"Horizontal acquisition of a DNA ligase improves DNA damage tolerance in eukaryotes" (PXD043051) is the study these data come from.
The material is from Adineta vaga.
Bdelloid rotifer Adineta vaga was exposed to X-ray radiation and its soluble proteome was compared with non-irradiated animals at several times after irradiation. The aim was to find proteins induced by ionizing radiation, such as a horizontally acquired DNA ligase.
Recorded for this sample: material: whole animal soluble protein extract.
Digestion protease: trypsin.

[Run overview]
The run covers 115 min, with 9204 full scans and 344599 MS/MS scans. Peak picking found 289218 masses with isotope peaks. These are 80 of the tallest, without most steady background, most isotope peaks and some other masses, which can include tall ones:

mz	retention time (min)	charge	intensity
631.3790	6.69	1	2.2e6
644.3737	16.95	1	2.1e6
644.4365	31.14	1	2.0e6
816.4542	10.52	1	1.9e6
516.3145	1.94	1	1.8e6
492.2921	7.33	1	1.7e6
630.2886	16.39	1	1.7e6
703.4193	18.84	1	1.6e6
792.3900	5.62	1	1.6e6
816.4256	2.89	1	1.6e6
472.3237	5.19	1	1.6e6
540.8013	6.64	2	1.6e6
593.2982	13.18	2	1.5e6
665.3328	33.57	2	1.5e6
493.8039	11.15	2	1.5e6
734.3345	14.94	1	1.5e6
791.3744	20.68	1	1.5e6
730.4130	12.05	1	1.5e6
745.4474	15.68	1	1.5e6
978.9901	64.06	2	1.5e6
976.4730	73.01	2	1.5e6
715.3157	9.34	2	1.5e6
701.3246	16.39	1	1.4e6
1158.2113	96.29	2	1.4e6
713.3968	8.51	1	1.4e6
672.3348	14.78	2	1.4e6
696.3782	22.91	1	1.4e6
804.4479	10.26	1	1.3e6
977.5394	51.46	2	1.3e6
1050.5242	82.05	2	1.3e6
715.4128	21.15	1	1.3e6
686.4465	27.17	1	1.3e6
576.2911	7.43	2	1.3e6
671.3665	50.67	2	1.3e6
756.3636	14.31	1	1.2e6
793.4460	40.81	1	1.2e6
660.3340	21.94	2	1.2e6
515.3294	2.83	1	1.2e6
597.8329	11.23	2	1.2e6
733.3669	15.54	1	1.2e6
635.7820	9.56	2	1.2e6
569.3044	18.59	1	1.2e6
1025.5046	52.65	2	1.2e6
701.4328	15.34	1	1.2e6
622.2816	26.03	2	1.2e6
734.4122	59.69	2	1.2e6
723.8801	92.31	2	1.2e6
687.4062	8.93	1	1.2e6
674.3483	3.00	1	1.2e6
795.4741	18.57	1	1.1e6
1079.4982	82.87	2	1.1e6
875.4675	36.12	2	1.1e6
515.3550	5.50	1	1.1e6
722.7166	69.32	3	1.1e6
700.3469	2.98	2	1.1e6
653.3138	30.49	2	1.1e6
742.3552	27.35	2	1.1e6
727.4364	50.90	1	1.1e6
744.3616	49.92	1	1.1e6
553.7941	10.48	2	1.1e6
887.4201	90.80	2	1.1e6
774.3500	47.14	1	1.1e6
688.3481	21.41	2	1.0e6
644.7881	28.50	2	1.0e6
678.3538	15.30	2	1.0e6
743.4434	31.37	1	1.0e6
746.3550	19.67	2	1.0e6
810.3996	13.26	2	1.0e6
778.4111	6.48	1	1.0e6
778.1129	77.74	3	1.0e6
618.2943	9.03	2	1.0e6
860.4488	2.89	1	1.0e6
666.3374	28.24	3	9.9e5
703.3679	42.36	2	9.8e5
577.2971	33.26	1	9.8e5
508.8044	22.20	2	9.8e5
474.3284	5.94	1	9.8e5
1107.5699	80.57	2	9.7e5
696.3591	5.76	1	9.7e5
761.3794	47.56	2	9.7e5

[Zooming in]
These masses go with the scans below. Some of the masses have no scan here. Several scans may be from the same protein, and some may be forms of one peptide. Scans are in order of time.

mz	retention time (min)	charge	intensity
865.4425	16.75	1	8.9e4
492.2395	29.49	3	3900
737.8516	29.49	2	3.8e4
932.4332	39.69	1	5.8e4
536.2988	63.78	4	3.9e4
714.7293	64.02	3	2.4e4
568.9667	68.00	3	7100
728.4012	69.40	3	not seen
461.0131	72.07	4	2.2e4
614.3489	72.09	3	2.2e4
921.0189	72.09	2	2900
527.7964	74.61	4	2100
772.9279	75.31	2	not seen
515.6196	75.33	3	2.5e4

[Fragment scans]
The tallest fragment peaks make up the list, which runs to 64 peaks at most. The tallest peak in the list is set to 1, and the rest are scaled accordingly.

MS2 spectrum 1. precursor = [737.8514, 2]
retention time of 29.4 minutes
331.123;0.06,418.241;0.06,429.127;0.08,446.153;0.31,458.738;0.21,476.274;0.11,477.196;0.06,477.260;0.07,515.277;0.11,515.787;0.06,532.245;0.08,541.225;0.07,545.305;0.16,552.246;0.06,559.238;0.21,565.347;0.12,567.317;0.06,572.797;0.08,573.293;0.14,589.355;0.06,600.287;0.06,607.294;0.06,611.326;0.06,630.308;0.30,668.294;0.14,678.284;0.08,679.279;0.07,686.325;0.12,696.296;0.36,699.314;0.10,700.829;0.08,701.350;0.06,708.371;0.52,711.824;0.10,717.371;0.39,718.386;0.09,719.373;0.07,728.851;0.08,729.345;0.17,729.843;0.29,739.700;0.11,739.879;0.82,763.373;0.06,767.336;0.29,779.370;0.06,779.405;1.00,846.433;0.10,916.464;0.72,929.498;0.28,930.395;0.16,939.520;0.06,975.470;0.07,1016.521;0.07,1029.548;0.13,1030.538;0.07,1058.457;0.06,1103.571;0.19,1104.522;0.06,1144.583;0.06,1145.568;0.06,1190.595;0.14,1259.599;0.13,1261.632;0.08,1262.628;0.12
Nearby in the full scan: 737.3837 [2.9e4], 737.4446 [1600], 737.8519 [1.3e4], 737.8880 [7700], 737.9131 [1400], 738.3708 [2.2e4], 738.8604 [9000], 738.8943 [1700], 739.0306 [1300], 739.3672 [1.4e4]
Candidates, best first:
#1 SQDDLHAYQIER (prob. 0.99)
Source protein: Tropomyosin (XAT740_LOCUS59817, A0A816GT22, Adineta ricciae)
Identified fragments:
  331.12 b3
  429.13 b4-17
  446.15 b4
  458.74 y7^2
  515.28 y8^2
  541.23 b5-18
  545.31 y4
  559.24 b5
  572.80 y9^2
  630.31 y10^2
  678.28 b6-18
  679.28 b6-17
  696.30 b6
  708.37 y5
  728.85 precursor-18^2
  729.35 precursor-17^2
  729.84 precursor-17^2 13C
  767.34 b7
  779.41 y6
  916.46 y7
  930.40 b8
  1029.55 y8
  1058.46 b9
  1144.58 y9
  1259.60 y10

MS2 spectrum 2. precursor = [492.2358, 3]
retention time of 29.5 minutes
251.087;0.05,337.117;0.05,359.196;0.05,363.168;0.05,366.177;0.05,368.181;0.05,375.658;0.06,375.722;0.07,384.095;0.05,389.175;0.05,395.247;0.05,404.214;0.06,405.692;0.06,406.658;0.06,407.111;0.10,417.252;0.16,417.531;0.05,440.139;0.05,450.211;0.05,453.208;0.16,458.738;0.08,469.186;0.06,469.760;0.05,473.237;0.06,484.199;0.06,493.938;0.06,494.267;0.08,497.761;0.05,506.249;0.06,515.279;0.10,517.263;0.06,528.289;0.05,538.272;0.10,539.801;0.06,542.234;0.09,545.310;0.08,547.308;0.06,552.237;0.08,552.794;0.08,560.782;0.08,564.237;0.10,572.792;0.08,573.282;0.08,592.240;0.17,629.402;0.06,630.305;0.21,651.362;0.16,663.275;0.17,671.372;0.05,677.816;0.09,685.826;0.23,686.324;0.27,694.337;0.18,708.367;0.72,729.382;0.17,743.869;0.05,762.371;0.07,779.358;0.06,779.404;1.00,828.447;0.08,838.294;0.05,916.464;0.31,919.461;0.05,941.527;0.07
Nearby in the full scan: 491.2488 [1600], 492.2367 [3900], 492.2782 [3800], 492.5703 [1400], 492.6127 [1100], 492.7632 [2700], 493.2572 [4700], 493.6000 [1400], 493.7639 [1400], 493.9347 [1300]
Same neutral mass as scan 1, at another charge and at about the same time. Shared peaks include that scan's y4, y5, y6, y7, y7^2, y8^2, y9^2 and y10^2.
Candidates, best first:
#1 SQDDLHAYQIER (prob. 0.99)
Source protein: Tropomyosin (XAT740_LOCUS59817, A0A816GT22, Adineta ricciae)
Identified fragments:
  363.17 int(AYQ)
  366.18 int(DLH)
  375.66 b7-17^2
  417.25 y3
  458.74 y7^2
  515.28 y8^2
  545.31 y4
  572.79 y9^2
  630.31 y10^2
  685.83 y11-17^2
  686.32 y11-17^2 13C
  694.34 y11^2
  708.37 y5
  762.37 y6-17
  779.40 y6
  916.46 y7

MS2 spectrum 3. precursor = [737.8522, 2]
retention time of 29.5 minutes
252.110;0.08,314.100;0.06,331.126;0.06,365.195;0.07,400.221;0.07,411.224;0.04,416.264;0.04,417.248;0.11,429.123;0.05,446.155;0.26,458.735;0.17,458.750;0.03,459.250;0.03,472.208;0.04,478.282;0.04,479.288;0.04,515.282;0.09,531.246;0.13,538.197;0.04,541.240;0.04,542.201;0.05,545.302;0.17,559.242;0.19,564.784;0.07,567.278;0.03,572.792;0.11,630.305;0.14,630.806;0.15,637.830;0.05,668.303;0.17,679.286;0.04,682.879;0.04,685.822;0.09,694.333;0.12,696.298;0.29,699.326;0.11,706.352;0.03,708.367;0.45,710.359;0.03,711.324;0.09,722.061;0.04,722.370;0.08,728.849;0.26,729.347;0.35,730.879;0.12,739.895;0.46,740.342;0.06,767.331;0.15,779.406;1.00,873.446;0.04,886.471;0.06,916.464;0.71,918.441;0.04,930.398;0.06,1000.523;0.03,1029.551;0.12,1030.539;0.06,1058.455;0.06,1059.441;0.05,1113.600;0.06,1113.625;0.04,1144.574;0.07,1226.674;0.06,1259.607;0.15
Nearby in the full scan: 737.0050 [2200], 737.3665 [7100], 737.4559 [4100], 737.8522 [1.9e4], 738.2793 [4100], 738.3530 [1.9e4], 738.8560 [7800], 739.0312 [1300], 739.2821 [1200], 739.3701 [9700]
The same precursor as scan 1 and at about the same time. Shared peaks include scan 1's y7, y7^2, y8, y8^2, y9, y9^2, y10 and y10^2.
Candidates, best first:
#1 SQDDLHAYQIER (prob. 0.99)
Source protein: Tropomyosin (XAT740_LOCUS59817, A0A816GT22, Adineta ricciae)
Identified fragments:
  314.10 b3-17
  331.13 b3
  400.22 y3-17
  417.25 y3
  429.12 b4-17
  446.16 b4
  458.74 y7^2
  472.21 int(QDDL)
  515.28 y8^2
  531.25 a5
  545.30 y4
  559.24 b5
  572.79 y9^2
  630.31 y10^2
  630.81 y10^2 13C
  668.30 a6
  685.82 y11-17^2
  694.33 y11^2
  696.30 b6
  708.37 y5
  728.85 precursor-18^2
  729.35 precursor-17^2
  767.33 b7
  779.41 y6
  916.46 y7
  930.40 b8
  1029.55 y8
  1058.46 b9
  1144.57 y9
  1259.61 y10

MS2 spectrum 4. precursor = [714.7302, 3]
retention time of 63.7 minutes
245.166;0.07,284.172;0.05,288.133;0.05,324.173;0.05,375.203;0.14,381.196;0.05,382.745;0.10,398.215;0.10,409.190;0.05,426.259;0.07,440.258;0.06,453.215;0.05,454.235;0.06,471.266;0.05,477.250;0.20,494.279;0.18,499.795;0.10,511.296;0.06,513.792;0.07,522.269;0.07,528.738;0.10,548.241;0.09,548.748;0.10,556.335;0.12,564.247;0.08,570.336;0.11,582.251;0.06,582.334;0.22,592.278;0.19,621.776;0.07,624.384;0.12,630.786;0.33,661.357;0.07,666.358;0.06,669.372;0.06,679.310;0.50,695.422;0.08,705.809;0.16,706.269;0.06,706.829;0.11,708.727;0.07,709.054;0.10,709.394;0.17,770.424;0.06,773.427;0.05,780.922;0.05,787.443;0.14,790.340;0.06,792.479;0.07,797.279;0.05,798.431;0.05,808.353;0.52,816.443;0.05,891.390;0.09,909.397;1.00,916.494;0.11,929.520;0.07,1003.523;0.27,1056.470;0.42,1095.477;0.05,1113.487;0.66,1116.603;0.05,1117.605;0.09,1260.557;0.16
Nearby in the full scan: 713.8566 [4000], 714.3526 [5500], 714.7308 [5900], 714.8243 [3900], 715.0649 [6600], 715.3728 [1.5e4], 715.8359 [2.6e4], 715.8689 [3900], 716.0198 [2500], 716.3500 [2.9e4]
Candidates, best first: not identified

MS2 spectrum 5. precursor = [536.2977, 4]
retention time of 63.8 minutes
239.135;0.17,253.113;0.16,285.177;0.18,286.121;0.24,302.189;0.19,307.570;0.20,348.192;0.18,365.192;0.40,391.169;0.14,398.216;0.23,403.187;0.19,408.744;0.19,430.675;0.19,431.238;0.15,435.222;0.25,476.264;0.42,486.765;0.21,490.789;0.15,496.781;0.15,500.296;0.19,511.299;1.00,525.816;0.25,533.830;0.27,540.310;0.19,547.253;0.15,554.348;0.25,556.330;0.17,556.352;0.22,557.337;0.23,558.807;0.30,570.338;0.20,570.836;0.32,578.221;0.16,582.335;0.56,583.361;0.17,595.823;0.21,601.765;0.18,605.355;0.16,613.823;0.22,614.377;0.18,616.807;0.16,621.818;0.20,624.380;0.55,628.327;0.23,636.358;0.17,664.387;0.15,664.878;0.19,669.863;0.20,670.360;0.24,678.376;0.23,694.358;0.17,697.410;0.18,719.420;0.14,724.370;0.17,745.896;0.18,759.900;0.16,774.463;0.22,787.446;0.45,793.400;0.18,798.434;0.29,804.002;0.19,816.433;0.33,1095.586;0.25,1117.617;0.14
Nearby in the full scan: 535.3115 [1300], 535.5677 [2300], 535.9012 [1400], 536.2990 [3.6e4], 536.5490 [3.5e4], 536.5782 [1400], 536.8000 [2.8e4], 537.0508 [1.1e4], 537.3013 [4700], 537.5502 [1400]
Candidates, best first: unidentified

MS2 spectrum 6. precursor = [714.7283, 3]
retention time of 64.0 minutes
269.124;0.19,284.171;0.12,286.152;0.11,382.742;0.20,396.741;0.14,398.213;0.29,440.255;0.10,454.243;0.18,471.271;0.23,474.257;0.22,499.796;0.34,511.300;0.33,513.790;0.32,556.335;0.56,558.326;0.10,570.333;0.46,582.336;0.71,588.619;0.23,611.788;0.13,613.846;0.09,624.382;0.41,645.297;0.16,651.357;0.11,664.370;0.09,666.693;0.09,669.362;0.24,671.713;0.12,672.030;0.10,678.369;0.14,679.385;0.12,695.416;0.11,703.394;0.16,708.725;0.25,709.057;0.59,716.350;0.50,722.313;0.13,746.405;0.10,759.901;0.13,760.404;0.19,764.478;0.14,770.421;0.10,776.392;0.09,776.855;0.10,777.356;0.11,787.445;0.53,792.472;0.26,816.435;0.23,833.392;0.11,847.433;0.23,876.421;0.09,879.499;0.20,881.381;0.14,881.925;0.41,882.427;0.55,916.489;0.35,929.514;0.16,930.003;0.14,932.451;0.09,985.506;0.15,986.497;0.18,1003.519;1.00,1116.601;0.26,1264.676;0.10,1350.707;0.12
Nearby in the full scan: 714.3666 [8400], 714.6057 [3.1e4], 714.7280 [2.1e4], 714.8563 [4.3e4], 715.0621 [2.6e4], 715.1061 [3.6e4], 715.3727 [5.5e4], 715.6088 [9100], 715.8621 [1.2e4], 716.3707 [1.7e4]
Candidates, best first: no peptide assigned

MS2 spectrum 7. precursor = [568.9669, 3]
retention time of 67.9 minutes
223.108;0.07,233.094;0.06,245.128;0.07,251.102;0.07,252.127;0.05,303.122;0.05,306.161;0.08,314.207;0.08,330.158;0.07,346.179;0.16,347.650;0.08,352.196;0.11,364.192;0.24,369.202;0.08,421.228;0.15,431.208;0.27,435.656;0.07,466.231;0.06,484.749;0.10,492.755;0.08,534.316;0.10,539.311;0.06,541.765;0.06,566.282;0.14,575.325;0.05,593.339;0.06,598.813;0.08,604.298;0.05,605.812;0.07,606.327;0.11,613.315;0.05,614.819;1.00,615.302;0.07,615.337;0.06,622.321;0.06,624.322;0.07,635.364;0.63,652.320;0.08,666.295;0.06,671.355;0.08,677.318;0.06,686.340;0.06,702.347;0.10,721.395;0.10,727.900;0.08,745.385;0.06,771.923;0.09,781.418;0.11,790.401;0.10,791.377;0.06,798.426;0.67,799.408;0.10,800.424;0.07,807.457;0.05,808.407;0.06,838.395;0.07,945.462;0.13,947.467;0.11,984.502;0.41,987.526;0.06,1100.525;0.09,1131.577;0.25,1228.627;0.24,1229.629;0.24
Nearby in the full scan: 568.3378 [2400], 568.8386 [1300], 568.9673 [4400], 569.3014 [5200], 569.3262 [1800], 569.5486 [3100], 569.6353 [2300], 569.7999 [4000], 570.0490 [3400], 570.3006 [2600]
Candidates, best first:
#1 YISIPFNQFYREK (prob. 0.85)
#2 another sequence or form (prob. 0.15)
Source protein: Peptidase M61 N-terminal domain-containing protein (JYZ213_LOCUS16890, A0A819T3I5, Adineta steineri)
Identified fragments:
  346.18 b3-18
  364.19 b3
  492.76 y7^2
  566.28 y8^2
  605.81 y9-18^2
  614.82 y9^2
  671.36 y10^2
  721.40 b6
  984.50 y7
  1131.58 y8
  1228.63 y9
  1229.63 y9 13C

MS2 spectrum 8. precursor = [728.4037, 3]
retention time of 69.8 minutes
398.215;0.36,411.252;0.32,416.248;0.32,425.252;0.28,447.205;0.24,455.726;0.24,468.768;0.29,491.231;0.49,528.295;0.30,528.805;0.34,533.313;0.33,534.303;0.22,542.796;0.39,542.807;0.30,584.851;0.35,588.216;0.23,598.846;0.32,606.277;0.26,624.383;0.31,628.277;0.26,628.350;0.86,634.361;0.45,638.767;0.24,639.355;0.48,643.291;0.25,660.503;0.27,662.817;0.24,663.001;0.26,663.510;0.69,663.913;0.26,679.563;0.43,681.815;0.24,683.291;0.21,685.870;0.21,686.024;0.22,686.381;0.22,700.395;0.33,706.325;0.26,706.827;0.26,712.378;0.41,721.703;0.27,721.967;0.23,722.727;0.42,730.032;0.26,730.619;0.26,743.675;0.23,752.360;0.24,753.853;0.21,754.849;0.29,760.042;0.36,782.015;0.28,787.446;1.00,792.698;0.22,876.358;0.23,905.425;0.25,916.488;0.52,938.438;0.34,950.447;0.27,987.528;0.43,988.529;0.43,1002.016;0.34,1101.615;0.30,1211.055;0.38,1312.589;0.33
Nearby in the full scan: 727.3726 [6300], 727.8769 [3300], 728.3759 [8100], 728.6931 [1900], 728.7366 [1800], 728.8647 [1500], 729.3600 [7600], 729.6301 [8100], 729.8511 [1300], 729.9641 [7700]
Candidates, best first:
#1 ERPAK(cam)PISFLAEYLLNHK (prob. 0.35)
#2 another sequence or form (prob. 0.65)
Source protein: Dpy-30-like protein (EDS130_LOCUS11444, A0A814BXF8, Adineta ricciae), if the peptide is right
Identified fragments:
  398.22 y3
  416.25 b7-18^2
  425.25 b7^2
  468.77 b8^2
  598.85 b10^2
  624.38 y5
  634.36 b11^2
  639.36 b5
  722.73 precursor-17^3
  787.45 y6
  916.49 y7
  987.53 y8
  988.53 y8 13C

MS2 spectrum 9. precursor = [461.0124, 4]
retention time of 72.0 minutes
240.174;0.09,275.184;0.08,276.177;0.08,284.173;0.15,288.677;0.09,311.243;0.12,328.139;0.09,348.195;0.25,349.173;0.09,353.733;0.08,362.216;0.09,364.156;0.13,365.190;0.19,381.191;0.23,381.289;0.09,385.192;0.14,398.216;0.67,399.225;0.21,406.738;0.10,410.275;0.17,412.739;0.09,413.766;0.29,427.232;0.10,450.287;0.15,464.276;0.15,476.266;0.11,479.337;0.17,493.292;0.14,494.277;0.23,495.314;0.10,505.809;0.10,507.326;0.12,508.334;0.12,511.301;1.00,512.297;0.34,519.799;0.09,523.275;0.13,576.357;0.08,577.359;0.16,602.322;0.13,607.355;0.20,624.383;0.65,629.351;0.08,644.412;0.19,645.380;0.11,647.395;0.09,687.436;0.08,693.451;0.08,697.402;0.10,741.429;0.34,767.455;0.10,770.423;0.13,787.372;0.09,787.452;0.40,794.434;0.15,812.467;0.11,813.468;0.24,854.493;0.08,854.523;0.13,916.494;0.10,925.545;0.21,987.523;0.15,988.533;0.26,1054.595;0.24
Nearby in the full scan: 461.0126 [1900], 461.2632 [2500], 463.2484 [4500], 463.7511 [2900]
Candidates, best first:
#1 PAKPISFLAEYLLNHK (prob. 0.99)
Source protein: Dpy-30-like protein (EDS130_LOCUS11444, A0A814BXF8, Adineta ricciae)
Identified fragments:
  284.17 y2
  288.68 b6-18^2
  348.20 int(ISF)
  362.22 b7-18^2
  381.19 y3-17
  398.22 y3
  410.28 int(AKPI)
  479.34 a5
  493.29 y4-18
  494.28 y4-17
  507.33 b5
  511.30 y4
  576.36 b6-18
  607.36 y5-17
  624.38 y5
  741.43 b7
  770.42 y6-17
  787.45 y6
  854.52 b8
  916.49 y7
  925.55 b9
  987.52 y8
  1054.60 b10

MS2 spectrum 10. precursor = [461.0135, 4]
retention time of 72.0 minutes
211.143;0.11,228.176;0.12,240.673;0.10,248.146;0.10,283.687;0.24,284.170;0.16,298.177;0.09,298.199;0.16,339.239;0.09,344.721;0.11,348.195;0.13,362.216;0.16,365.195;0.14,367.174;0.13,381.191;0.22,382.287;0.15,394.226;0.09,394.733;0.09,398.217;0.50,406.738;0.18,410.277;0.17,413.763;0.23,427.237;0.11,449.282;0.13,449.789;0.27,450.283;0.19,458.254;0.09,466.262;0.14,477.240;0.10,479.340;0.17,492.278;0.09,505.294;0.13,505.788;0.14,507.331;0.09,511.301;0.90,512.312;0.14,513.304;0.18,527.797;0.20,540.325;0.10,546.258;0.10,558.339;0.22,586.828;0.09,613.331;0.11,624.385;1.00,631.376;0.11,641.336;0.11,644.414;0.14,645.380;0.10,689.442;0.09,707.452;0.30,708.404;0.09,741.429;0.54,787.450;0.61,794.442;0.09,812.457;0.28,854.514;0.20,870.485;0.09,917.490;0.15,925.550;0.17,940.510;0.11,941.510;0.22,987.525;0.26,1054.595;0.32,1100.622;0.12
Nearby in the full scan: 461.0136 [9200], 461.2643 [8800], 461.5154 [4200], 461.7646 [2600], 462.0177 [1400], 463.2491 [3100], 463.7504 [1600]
The same precursor as scan 9 and at about the same time. The peaks in common include scan 9's b9, b10, y2, y3, y4, y5, y6 and y8.
Candidates, best first:
#1 PAKPISFLAEYLLNHK (prob. 0.99)
Source protein: Dpy-30-like protein (EDS130_LOCUS11444, A0A814BXF8, Adineta ricciae)
Identified fragments:
  211.14 int(PI)
  284.17 y2
  298.18 int(PIS)
  339.24 int(KPI)
  348.20 int(ISF)
  362.22 b7-18^2
  365.20 int(LNH)
  381.19 y3-17
  394.23 y6^2
  398.22 y3
  410.28 int(AKPI)
  507.33 b5
  511.30 y4
  527.80 b10^2
  624.39 y5
  741.43 b7
  787.45 y6
  854.51 b8
  925.55 b9
  987.53 y8
  1054.60 b10
  1100.62 y9

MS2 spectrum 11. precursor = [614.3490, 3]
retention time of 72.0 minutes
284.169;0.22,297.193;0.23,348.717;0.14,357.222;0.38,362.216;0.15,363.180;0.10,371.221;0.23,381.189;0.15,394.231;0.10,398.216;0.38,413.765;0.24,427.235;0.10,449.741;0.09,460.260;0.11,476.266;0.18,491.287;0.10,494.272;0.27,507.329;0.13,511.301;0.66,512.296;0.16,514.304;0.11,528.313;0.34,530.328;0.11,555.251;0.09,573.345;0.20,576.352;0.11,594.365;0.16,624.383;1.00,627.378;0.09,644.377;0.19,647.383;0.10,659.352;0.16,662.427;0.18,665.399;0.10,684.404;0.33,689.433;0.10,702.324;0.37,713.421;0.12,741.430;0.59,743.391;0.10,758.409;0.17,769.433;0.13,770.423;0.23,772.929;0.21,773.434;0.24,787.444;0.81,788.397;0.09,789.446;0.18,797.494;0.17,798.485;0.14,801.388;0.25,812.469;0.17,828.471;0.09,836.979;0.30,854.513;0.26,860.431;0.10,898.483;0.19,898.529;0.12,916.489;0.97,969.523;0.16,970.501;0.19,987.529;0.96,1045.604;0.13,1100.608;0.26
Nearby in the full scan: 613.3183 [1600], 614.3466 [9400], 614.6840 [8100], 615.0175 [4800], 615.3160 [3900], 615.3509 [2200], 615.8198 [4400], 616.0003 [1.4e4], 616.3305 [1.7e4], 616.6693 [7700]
The same neutral mass as scan 10, in a different charge state and at about the same time. Recurring here: that scan's y2, y3, y4, y5, y6, y6^2, y8 and y9.
Candidates, best first:
#1 PAKPISFLAEYLLNHK (prob. 0.99)
Source protein: Dpy-30-like protein (EDS130_LOCUS11444, A0A814BXF8, Adineta ricciae)
Identified fragments:
  284.17 y2
  297.19 b3
  362.22 b7-18^2
  371.22 b7^2
  381.19 y3-17
  394.23 y6^2
  398.22 y3
  449.74 y7-18^2
  494.27 y8^2
  507.33 b5
  511.30 y4
  576.35 b6-18
  594.37 b6
  624.38 y5
  659.35 y11-17^2
  713.42 b13-18^2
  741.43 b7
  770.42 y6-17
  772.93 y13^2
  773.43 y13^2 13C
  787.44 y6
  828.47 y14-17^2
  836.98 y14^2
  854.51 b8
  898.48 y7-18
  916.49 y7
  969.52 y8-18
  970.50 y8-17
  987.53 y8
  1100.61 y9

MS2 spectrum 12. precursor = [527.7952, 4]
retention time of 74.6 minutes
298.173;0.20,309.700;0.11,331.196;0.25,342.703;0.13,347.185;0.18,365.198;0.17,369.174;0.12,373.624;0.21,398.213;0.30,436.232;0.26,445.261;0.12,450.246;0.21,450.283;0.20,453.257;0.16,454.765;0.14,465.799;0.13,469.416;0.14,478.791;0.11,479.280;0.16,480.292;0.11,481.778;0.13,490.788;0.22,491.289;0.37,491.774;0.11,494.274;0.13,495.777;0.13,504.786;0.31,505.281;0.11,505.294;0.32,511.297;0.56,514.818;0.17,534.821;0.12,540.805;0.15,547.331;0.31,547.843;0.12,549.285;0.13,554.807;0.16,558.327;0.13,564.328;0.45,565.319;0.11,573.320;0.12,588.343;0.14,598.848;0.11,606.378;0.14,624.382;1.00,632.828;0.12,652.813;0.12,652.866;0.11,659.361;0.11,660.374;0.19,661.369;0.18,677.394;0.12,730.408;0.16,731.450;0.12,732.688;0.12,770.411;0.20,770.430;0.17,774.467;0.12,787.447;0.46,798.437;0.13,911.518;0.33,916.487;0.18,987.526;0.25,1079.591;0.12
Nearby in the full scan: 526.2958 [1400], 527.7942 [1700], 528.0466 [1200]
Compared with scan 11, the neutral mass is about 267.13 Da heavier. Shared peaks include that scan's y3, y4, y5, y6, y7, y8 and y8^2. Shifted by that mass, divided by the ion's charge: that scan's b3 to 564.33 (b5 here), b5 to 774.47 (b7 here), b7^2 to 504.79 (b9^2 here).
Candidates, best first:
#1 (pyro)-ERPAKPISFLAEYLLNHK (prob. 0.65)
#2 another sequence or form (prob. 0.35)
Source protein: Dpy-30-like protein (EDS130_LOCUS11444, A0A814BXF8, Adineta ricciae), if the peptide is right
Identified fragments:
  331.20 b6^2
  347.19 b3-18
  365.20 b3
  398.21 y3
  436.23 b4
  494.27 y8^2
  495.78 b9-18^2
  504.79 b9^2
  511.30 y4
  558.33 y14^3
  564.33 b5
  588.34 b11-17^2
  624.38 y5
  652.87 b12-17^2
  661.37 b6
  770.41 y6-17
  774.47 b7
  787.45 y6
  916.49 y7
  987.53 y8

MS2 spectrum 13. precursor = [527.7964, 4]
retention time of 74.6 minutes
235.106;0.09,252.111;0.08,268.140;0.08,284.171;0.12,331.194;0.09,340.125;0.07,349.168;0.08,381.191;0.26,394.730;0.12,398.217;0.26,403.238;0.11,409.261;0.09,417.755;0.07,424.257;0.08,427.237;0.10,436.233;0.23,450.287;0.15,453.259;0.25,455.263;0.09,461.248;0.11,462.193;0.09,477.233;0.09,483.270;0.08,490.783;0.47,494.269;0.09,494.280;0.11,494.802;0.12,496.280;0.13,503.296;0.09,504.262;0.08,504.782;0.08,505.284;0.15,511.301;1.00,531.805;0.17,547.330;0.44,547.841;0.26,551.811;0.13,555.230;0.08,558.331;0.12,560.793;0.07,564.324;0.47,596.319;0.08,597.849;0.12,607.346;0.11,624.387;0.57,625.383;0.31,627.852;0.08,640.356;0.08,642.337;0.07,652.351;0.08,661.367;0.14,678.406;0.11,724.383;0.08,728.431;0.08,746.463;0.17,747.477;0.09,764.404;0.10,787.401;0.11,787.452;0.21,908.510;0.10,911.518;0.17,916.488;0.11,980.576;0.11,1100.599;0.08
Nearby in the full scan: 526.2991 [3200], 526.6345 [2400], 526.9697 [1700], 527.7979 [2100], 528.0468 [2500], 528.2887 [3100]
Compared with scan 11, this peptide measures about 267.13 Da heavier. Recurring here: that scan's y2, y3, y4, y5, y6, y7, y8^2 and y9. Shifted by that mass, divided by the ion's charge: that scan's b3 to 564.32 (b5 here), b7^2 to 504.78 (b9^2 here).
Candidates, best first:
#1 (pyro)-ERPAKPISFLAEYLLNHK (prob. 0.65)
#2 another sequence or form (prob. 0.35)
Source protein: Dpy-30-like protein (EDS130_LOCUS11444, A0A814BXF8, Adineta ricciae), if the peptide is right
Identified fragments:
  235.11 int(SF)
  252.11 int(NH)
  268.14 b2
  284.17 y2
  331.19 b6^2
  381.19 y3-17
  398.22 y3
  436.23 b4
  477.23 int(LAEY)
  483.27 y12^3
  494.27 y8^2
  496.28 b9-17^2
  504.78 b9^2
  511.30 y4
  558.33 int(PISFL)
  564.32 b5
  607.35 y5-17
  624.39 y5
  652.35 b12-18^2
  661.37 b6
  764.40 y13-17^2
  787.45 y6
  916.49 y7
  1100.60 y9

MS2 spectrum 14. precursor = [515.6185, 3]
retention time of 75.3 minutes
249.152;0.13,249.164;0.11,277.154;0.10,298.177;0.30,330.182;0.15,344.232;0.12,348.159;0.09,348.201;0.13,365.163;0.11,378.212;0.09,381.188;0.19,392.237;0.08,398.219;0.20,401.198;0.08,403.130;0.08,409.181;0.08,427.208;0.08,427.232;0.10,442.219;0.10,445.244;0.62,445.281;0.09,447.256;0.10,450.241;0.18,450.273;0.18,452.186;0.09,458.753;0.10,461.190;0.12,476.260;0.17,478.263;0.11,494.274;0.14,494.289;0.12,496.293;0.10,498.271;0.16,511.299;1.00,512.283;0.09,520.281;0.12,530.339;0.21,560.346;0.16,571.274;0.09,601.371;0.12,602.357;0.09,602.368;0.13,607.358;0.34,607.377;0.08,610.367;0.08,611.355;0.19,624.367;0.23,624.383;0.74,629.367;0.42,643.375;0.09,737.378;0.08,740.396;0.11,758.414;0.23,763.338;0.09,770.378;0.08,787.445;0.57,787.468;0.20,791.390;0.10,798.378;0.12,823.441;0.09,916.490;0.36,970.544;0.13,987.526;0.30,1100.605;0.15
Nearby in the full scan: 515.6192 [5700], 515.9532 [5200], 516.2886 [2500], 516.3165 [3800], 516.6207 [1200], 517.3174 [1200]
Relative to scan 9, the neutral mass is about 296.19 Da lighter. Recurring here: that scan's y3, y4, y5, y6, y7 and y8. Moved by the same mass: that scan's b7 to 445.24 (b4 here), b9 to 629.37 (b6 here), b10 to 758.41 (b7 here).
Candidates, best first:
#1 PISFLAEYLLNHK (prob. 0.99)
Source protein: Dpy-30-like protein (EDS130_LOCUS11444, A0A814BXF8, Adineta ricciae)
Identified fragments:
  277.15 int(YL)
  298.18 b3
  381.19 y3-17
  398.22 y3
  427.23 b4-18
  445.24 b4
  450.24 y7-17^2
  458.75 y7^2
  494.27 y8^2
  511.30 y4
  601.37 a6
  607.36 y5-17
  611.36 b6-18
  624.38 y5
  629.37 b6
  740.40 b7-18
  758.41 b7
  787.45 y6
  916.49 y7
  987.53 y8
  1100.61 y9

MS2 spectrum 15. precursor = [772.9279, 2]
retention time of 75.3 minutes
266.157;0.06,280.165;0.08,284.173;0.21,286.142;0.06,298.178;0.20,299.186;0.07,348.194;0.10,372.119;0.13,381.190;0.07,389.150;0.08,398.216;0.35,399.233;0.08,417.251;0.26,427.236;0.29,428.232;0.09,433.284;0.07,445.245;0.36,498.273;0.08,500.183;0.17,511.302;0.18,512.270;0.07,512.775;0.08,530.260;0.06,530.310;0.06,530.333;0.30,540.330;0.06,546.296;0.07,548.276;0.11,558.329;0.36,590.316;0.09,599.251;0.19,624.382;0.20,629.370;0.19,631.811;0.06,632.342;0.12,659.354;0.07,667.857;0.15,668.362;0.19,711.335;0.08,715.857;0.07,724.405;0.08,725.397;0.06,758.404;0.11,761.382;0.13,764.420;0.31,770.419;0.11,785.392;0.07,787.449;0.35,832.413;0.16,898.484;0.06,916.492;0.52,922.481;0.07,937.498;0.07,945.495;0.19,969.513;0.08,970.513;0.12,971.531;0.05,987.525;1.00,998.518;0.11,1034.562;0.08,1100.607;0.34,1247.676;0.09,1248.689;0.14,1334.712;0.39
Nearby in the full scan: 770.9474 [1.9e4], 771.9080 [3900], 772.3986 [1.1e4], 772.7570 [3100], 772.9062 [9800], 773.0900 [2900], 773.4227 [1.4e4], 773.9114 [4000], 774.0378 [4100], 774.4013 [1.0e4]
Same neutral mass as scan 14, at another charge and at about the same time. The peaks in common include scan 14's b7, y3, y4, y5, y6, y7, y8 and y9.
Candidates, best first:
#1 PISFLAEYLLNHK (prob. 0.99)
Source protein: Dpy-30-like protein (EDS130_LOCUS11444, A0A814BXF8, Adineta ricciae)
Identified fragments:
  280.17 b3-18
  284.17 y2
  298.18 b3
  348.19 int(ISF)
  381.19 y3-17
  398.22 y3
  417.25 a4
  427.24 b4-18
  445.25 b4
  511.30 y4
  530.33 a5
  558.33 b5
  624.38 y5
  629.37 b6
  659.35 y11-17^2
  667.86 y11^2
  668.36 y11^2 13C
  724.41 y12^2
  758.40 b7
  764.42 precursor-17^2
  770.42 y6-17
  787.45 y6
  898.48 y7-18
  916.49 y7
  969.51 y8-18
  970.51 y8-17
  987.53 y8
  1034.56 b9
  1100.61 y9
  1247.68 y10
  1248.69 y10 13C
  1334.71 y11

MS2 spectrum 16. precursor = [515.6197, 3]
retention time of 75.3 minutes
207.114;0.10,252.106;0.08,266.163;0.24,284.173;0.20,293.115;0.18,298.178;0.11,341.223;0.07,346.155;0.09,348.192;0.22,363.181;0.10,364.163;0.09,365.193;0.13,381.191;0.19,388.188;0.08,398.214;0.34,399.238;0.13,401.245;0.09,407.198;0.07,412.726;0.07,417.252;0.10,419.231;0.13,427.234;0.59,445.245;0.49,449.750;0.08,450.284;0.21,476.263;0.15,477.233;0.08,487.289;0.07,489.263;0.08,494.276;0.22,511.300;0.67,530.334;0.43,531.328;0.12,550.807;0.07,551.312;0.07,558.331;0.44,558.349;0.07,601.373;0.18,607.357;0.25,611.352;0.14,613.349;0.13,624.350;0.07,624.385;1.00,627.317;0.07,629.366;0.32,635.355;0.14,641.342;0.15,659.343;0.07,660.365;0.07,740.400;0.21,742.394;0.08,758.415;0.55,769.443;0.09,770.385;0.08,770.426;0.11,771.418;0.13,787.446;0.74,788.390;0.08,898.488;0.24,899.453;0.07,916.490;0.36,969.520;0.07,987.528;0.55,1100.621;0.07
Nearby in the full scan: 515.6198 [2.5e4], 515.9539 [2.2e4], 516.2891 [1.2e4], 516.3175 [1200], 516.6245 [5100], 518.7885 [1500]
The same precursor as scan 14 and at about the same time. Shared peaks include scan 14's y3, y4, y5, y6, y7, y8, y8^2 and y9.
Candidates, best first:
#1 PISFLAEYLLNHK (prob. 0.99)
Source protein: Dpy-30-like protein (EDS130_LOCUS11444, A0A814BXF8, Adineta ricciae)
Identified fragments:
  266.16 y2-18
  284.17 y2
  293.12 int(EY)
  298.18 b3
  348.19 int(ISF)
  365.19 int(LNH)
  381.19 y3-17
  398.21 y3
  417.25 a4
  419.23 int(SFLA)
  427.23 b4-18
  445.25 b4
  449.75 y7-18^2
  477.23 int(LAEY)
  494.28 y8^2
  511.30 y4
  530.33 a5
  550.81 y9^2
  551.31 y9^2 13C
  558.33 b5
  601.37 a6
  607.36 y5-17
  611.35 b6-18
  624.35 y10^2
  624.39 y5
  629.37 b6
  659.34 y11-17^2
  740.40 b7-18
  758.42 b7
  770.43 y6-17
  787.45 y6
  898.49 y7-18
  899.45 y7-17
  916.49 y7
  969.52 y8-18
  987.53 y8
  1100.62 y9

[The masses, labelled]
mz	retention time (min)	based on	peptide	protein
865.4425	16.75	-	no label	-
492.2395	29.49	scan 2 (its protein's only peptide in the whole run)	SQDDLHAYQIER	Tropomyosin (A0A816GT22) (rests on one peptide)
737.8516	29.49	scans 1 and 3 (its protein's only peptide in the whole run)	SQDDLHAYQIER	Tropomyosin (A0A816GT22) (rests on one peptide)
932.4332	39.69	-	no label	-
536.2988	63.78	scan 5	no label	-
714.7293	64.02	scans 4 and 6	no label	-
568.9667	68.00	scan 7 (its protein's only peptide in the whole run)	YISIPFNQFYREK	Peptidase M61 N-terminal domain-containing protein (A0A819T3I5) (rests on one peptide)
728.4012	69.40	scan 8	ERPAK(cam)PISFLAEYLLNHK (only a guess)	Dpy-30-like protein (A0A814BXF8), if the peptide is right
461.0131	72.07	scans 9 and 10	PAKPISFLAEYLLNHK	Dpy-30-like protein (A0A814BXF8)
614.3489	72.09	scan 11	PAKPISFLAEYLLNHK	Dpy-30-like protein (A0A814BXF8)
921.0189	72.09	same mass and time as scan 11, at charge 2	PAKPISFLAEYLLNHK	Dpy-30-like protein (A0A814BXF8)
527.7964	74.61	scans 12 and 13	(pyro)-ERPAKPISFLAEYLLNHK (uncertain)	Dpy-30-like protein (A0A814BXF8), if the peptide is right
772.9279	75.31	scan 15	PISFLAEYLLNHK	Dpy-30-like protein (A0A814BXF8)
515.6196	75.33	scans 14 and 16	PISFLAEYLLNHK	Dpy-30-like protein (A0A814BXF8)

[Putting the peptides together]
- Scans 9, 10, 11, 14, 15 and 16: 2 peptides of Dpy-30-like protein (EDS130_LOCUS11444, A0A814BXF8, Adineta ricciae). These scans cover residues 98-113 of its 118 residues. Scans 8, 12 and 13 may belong here too.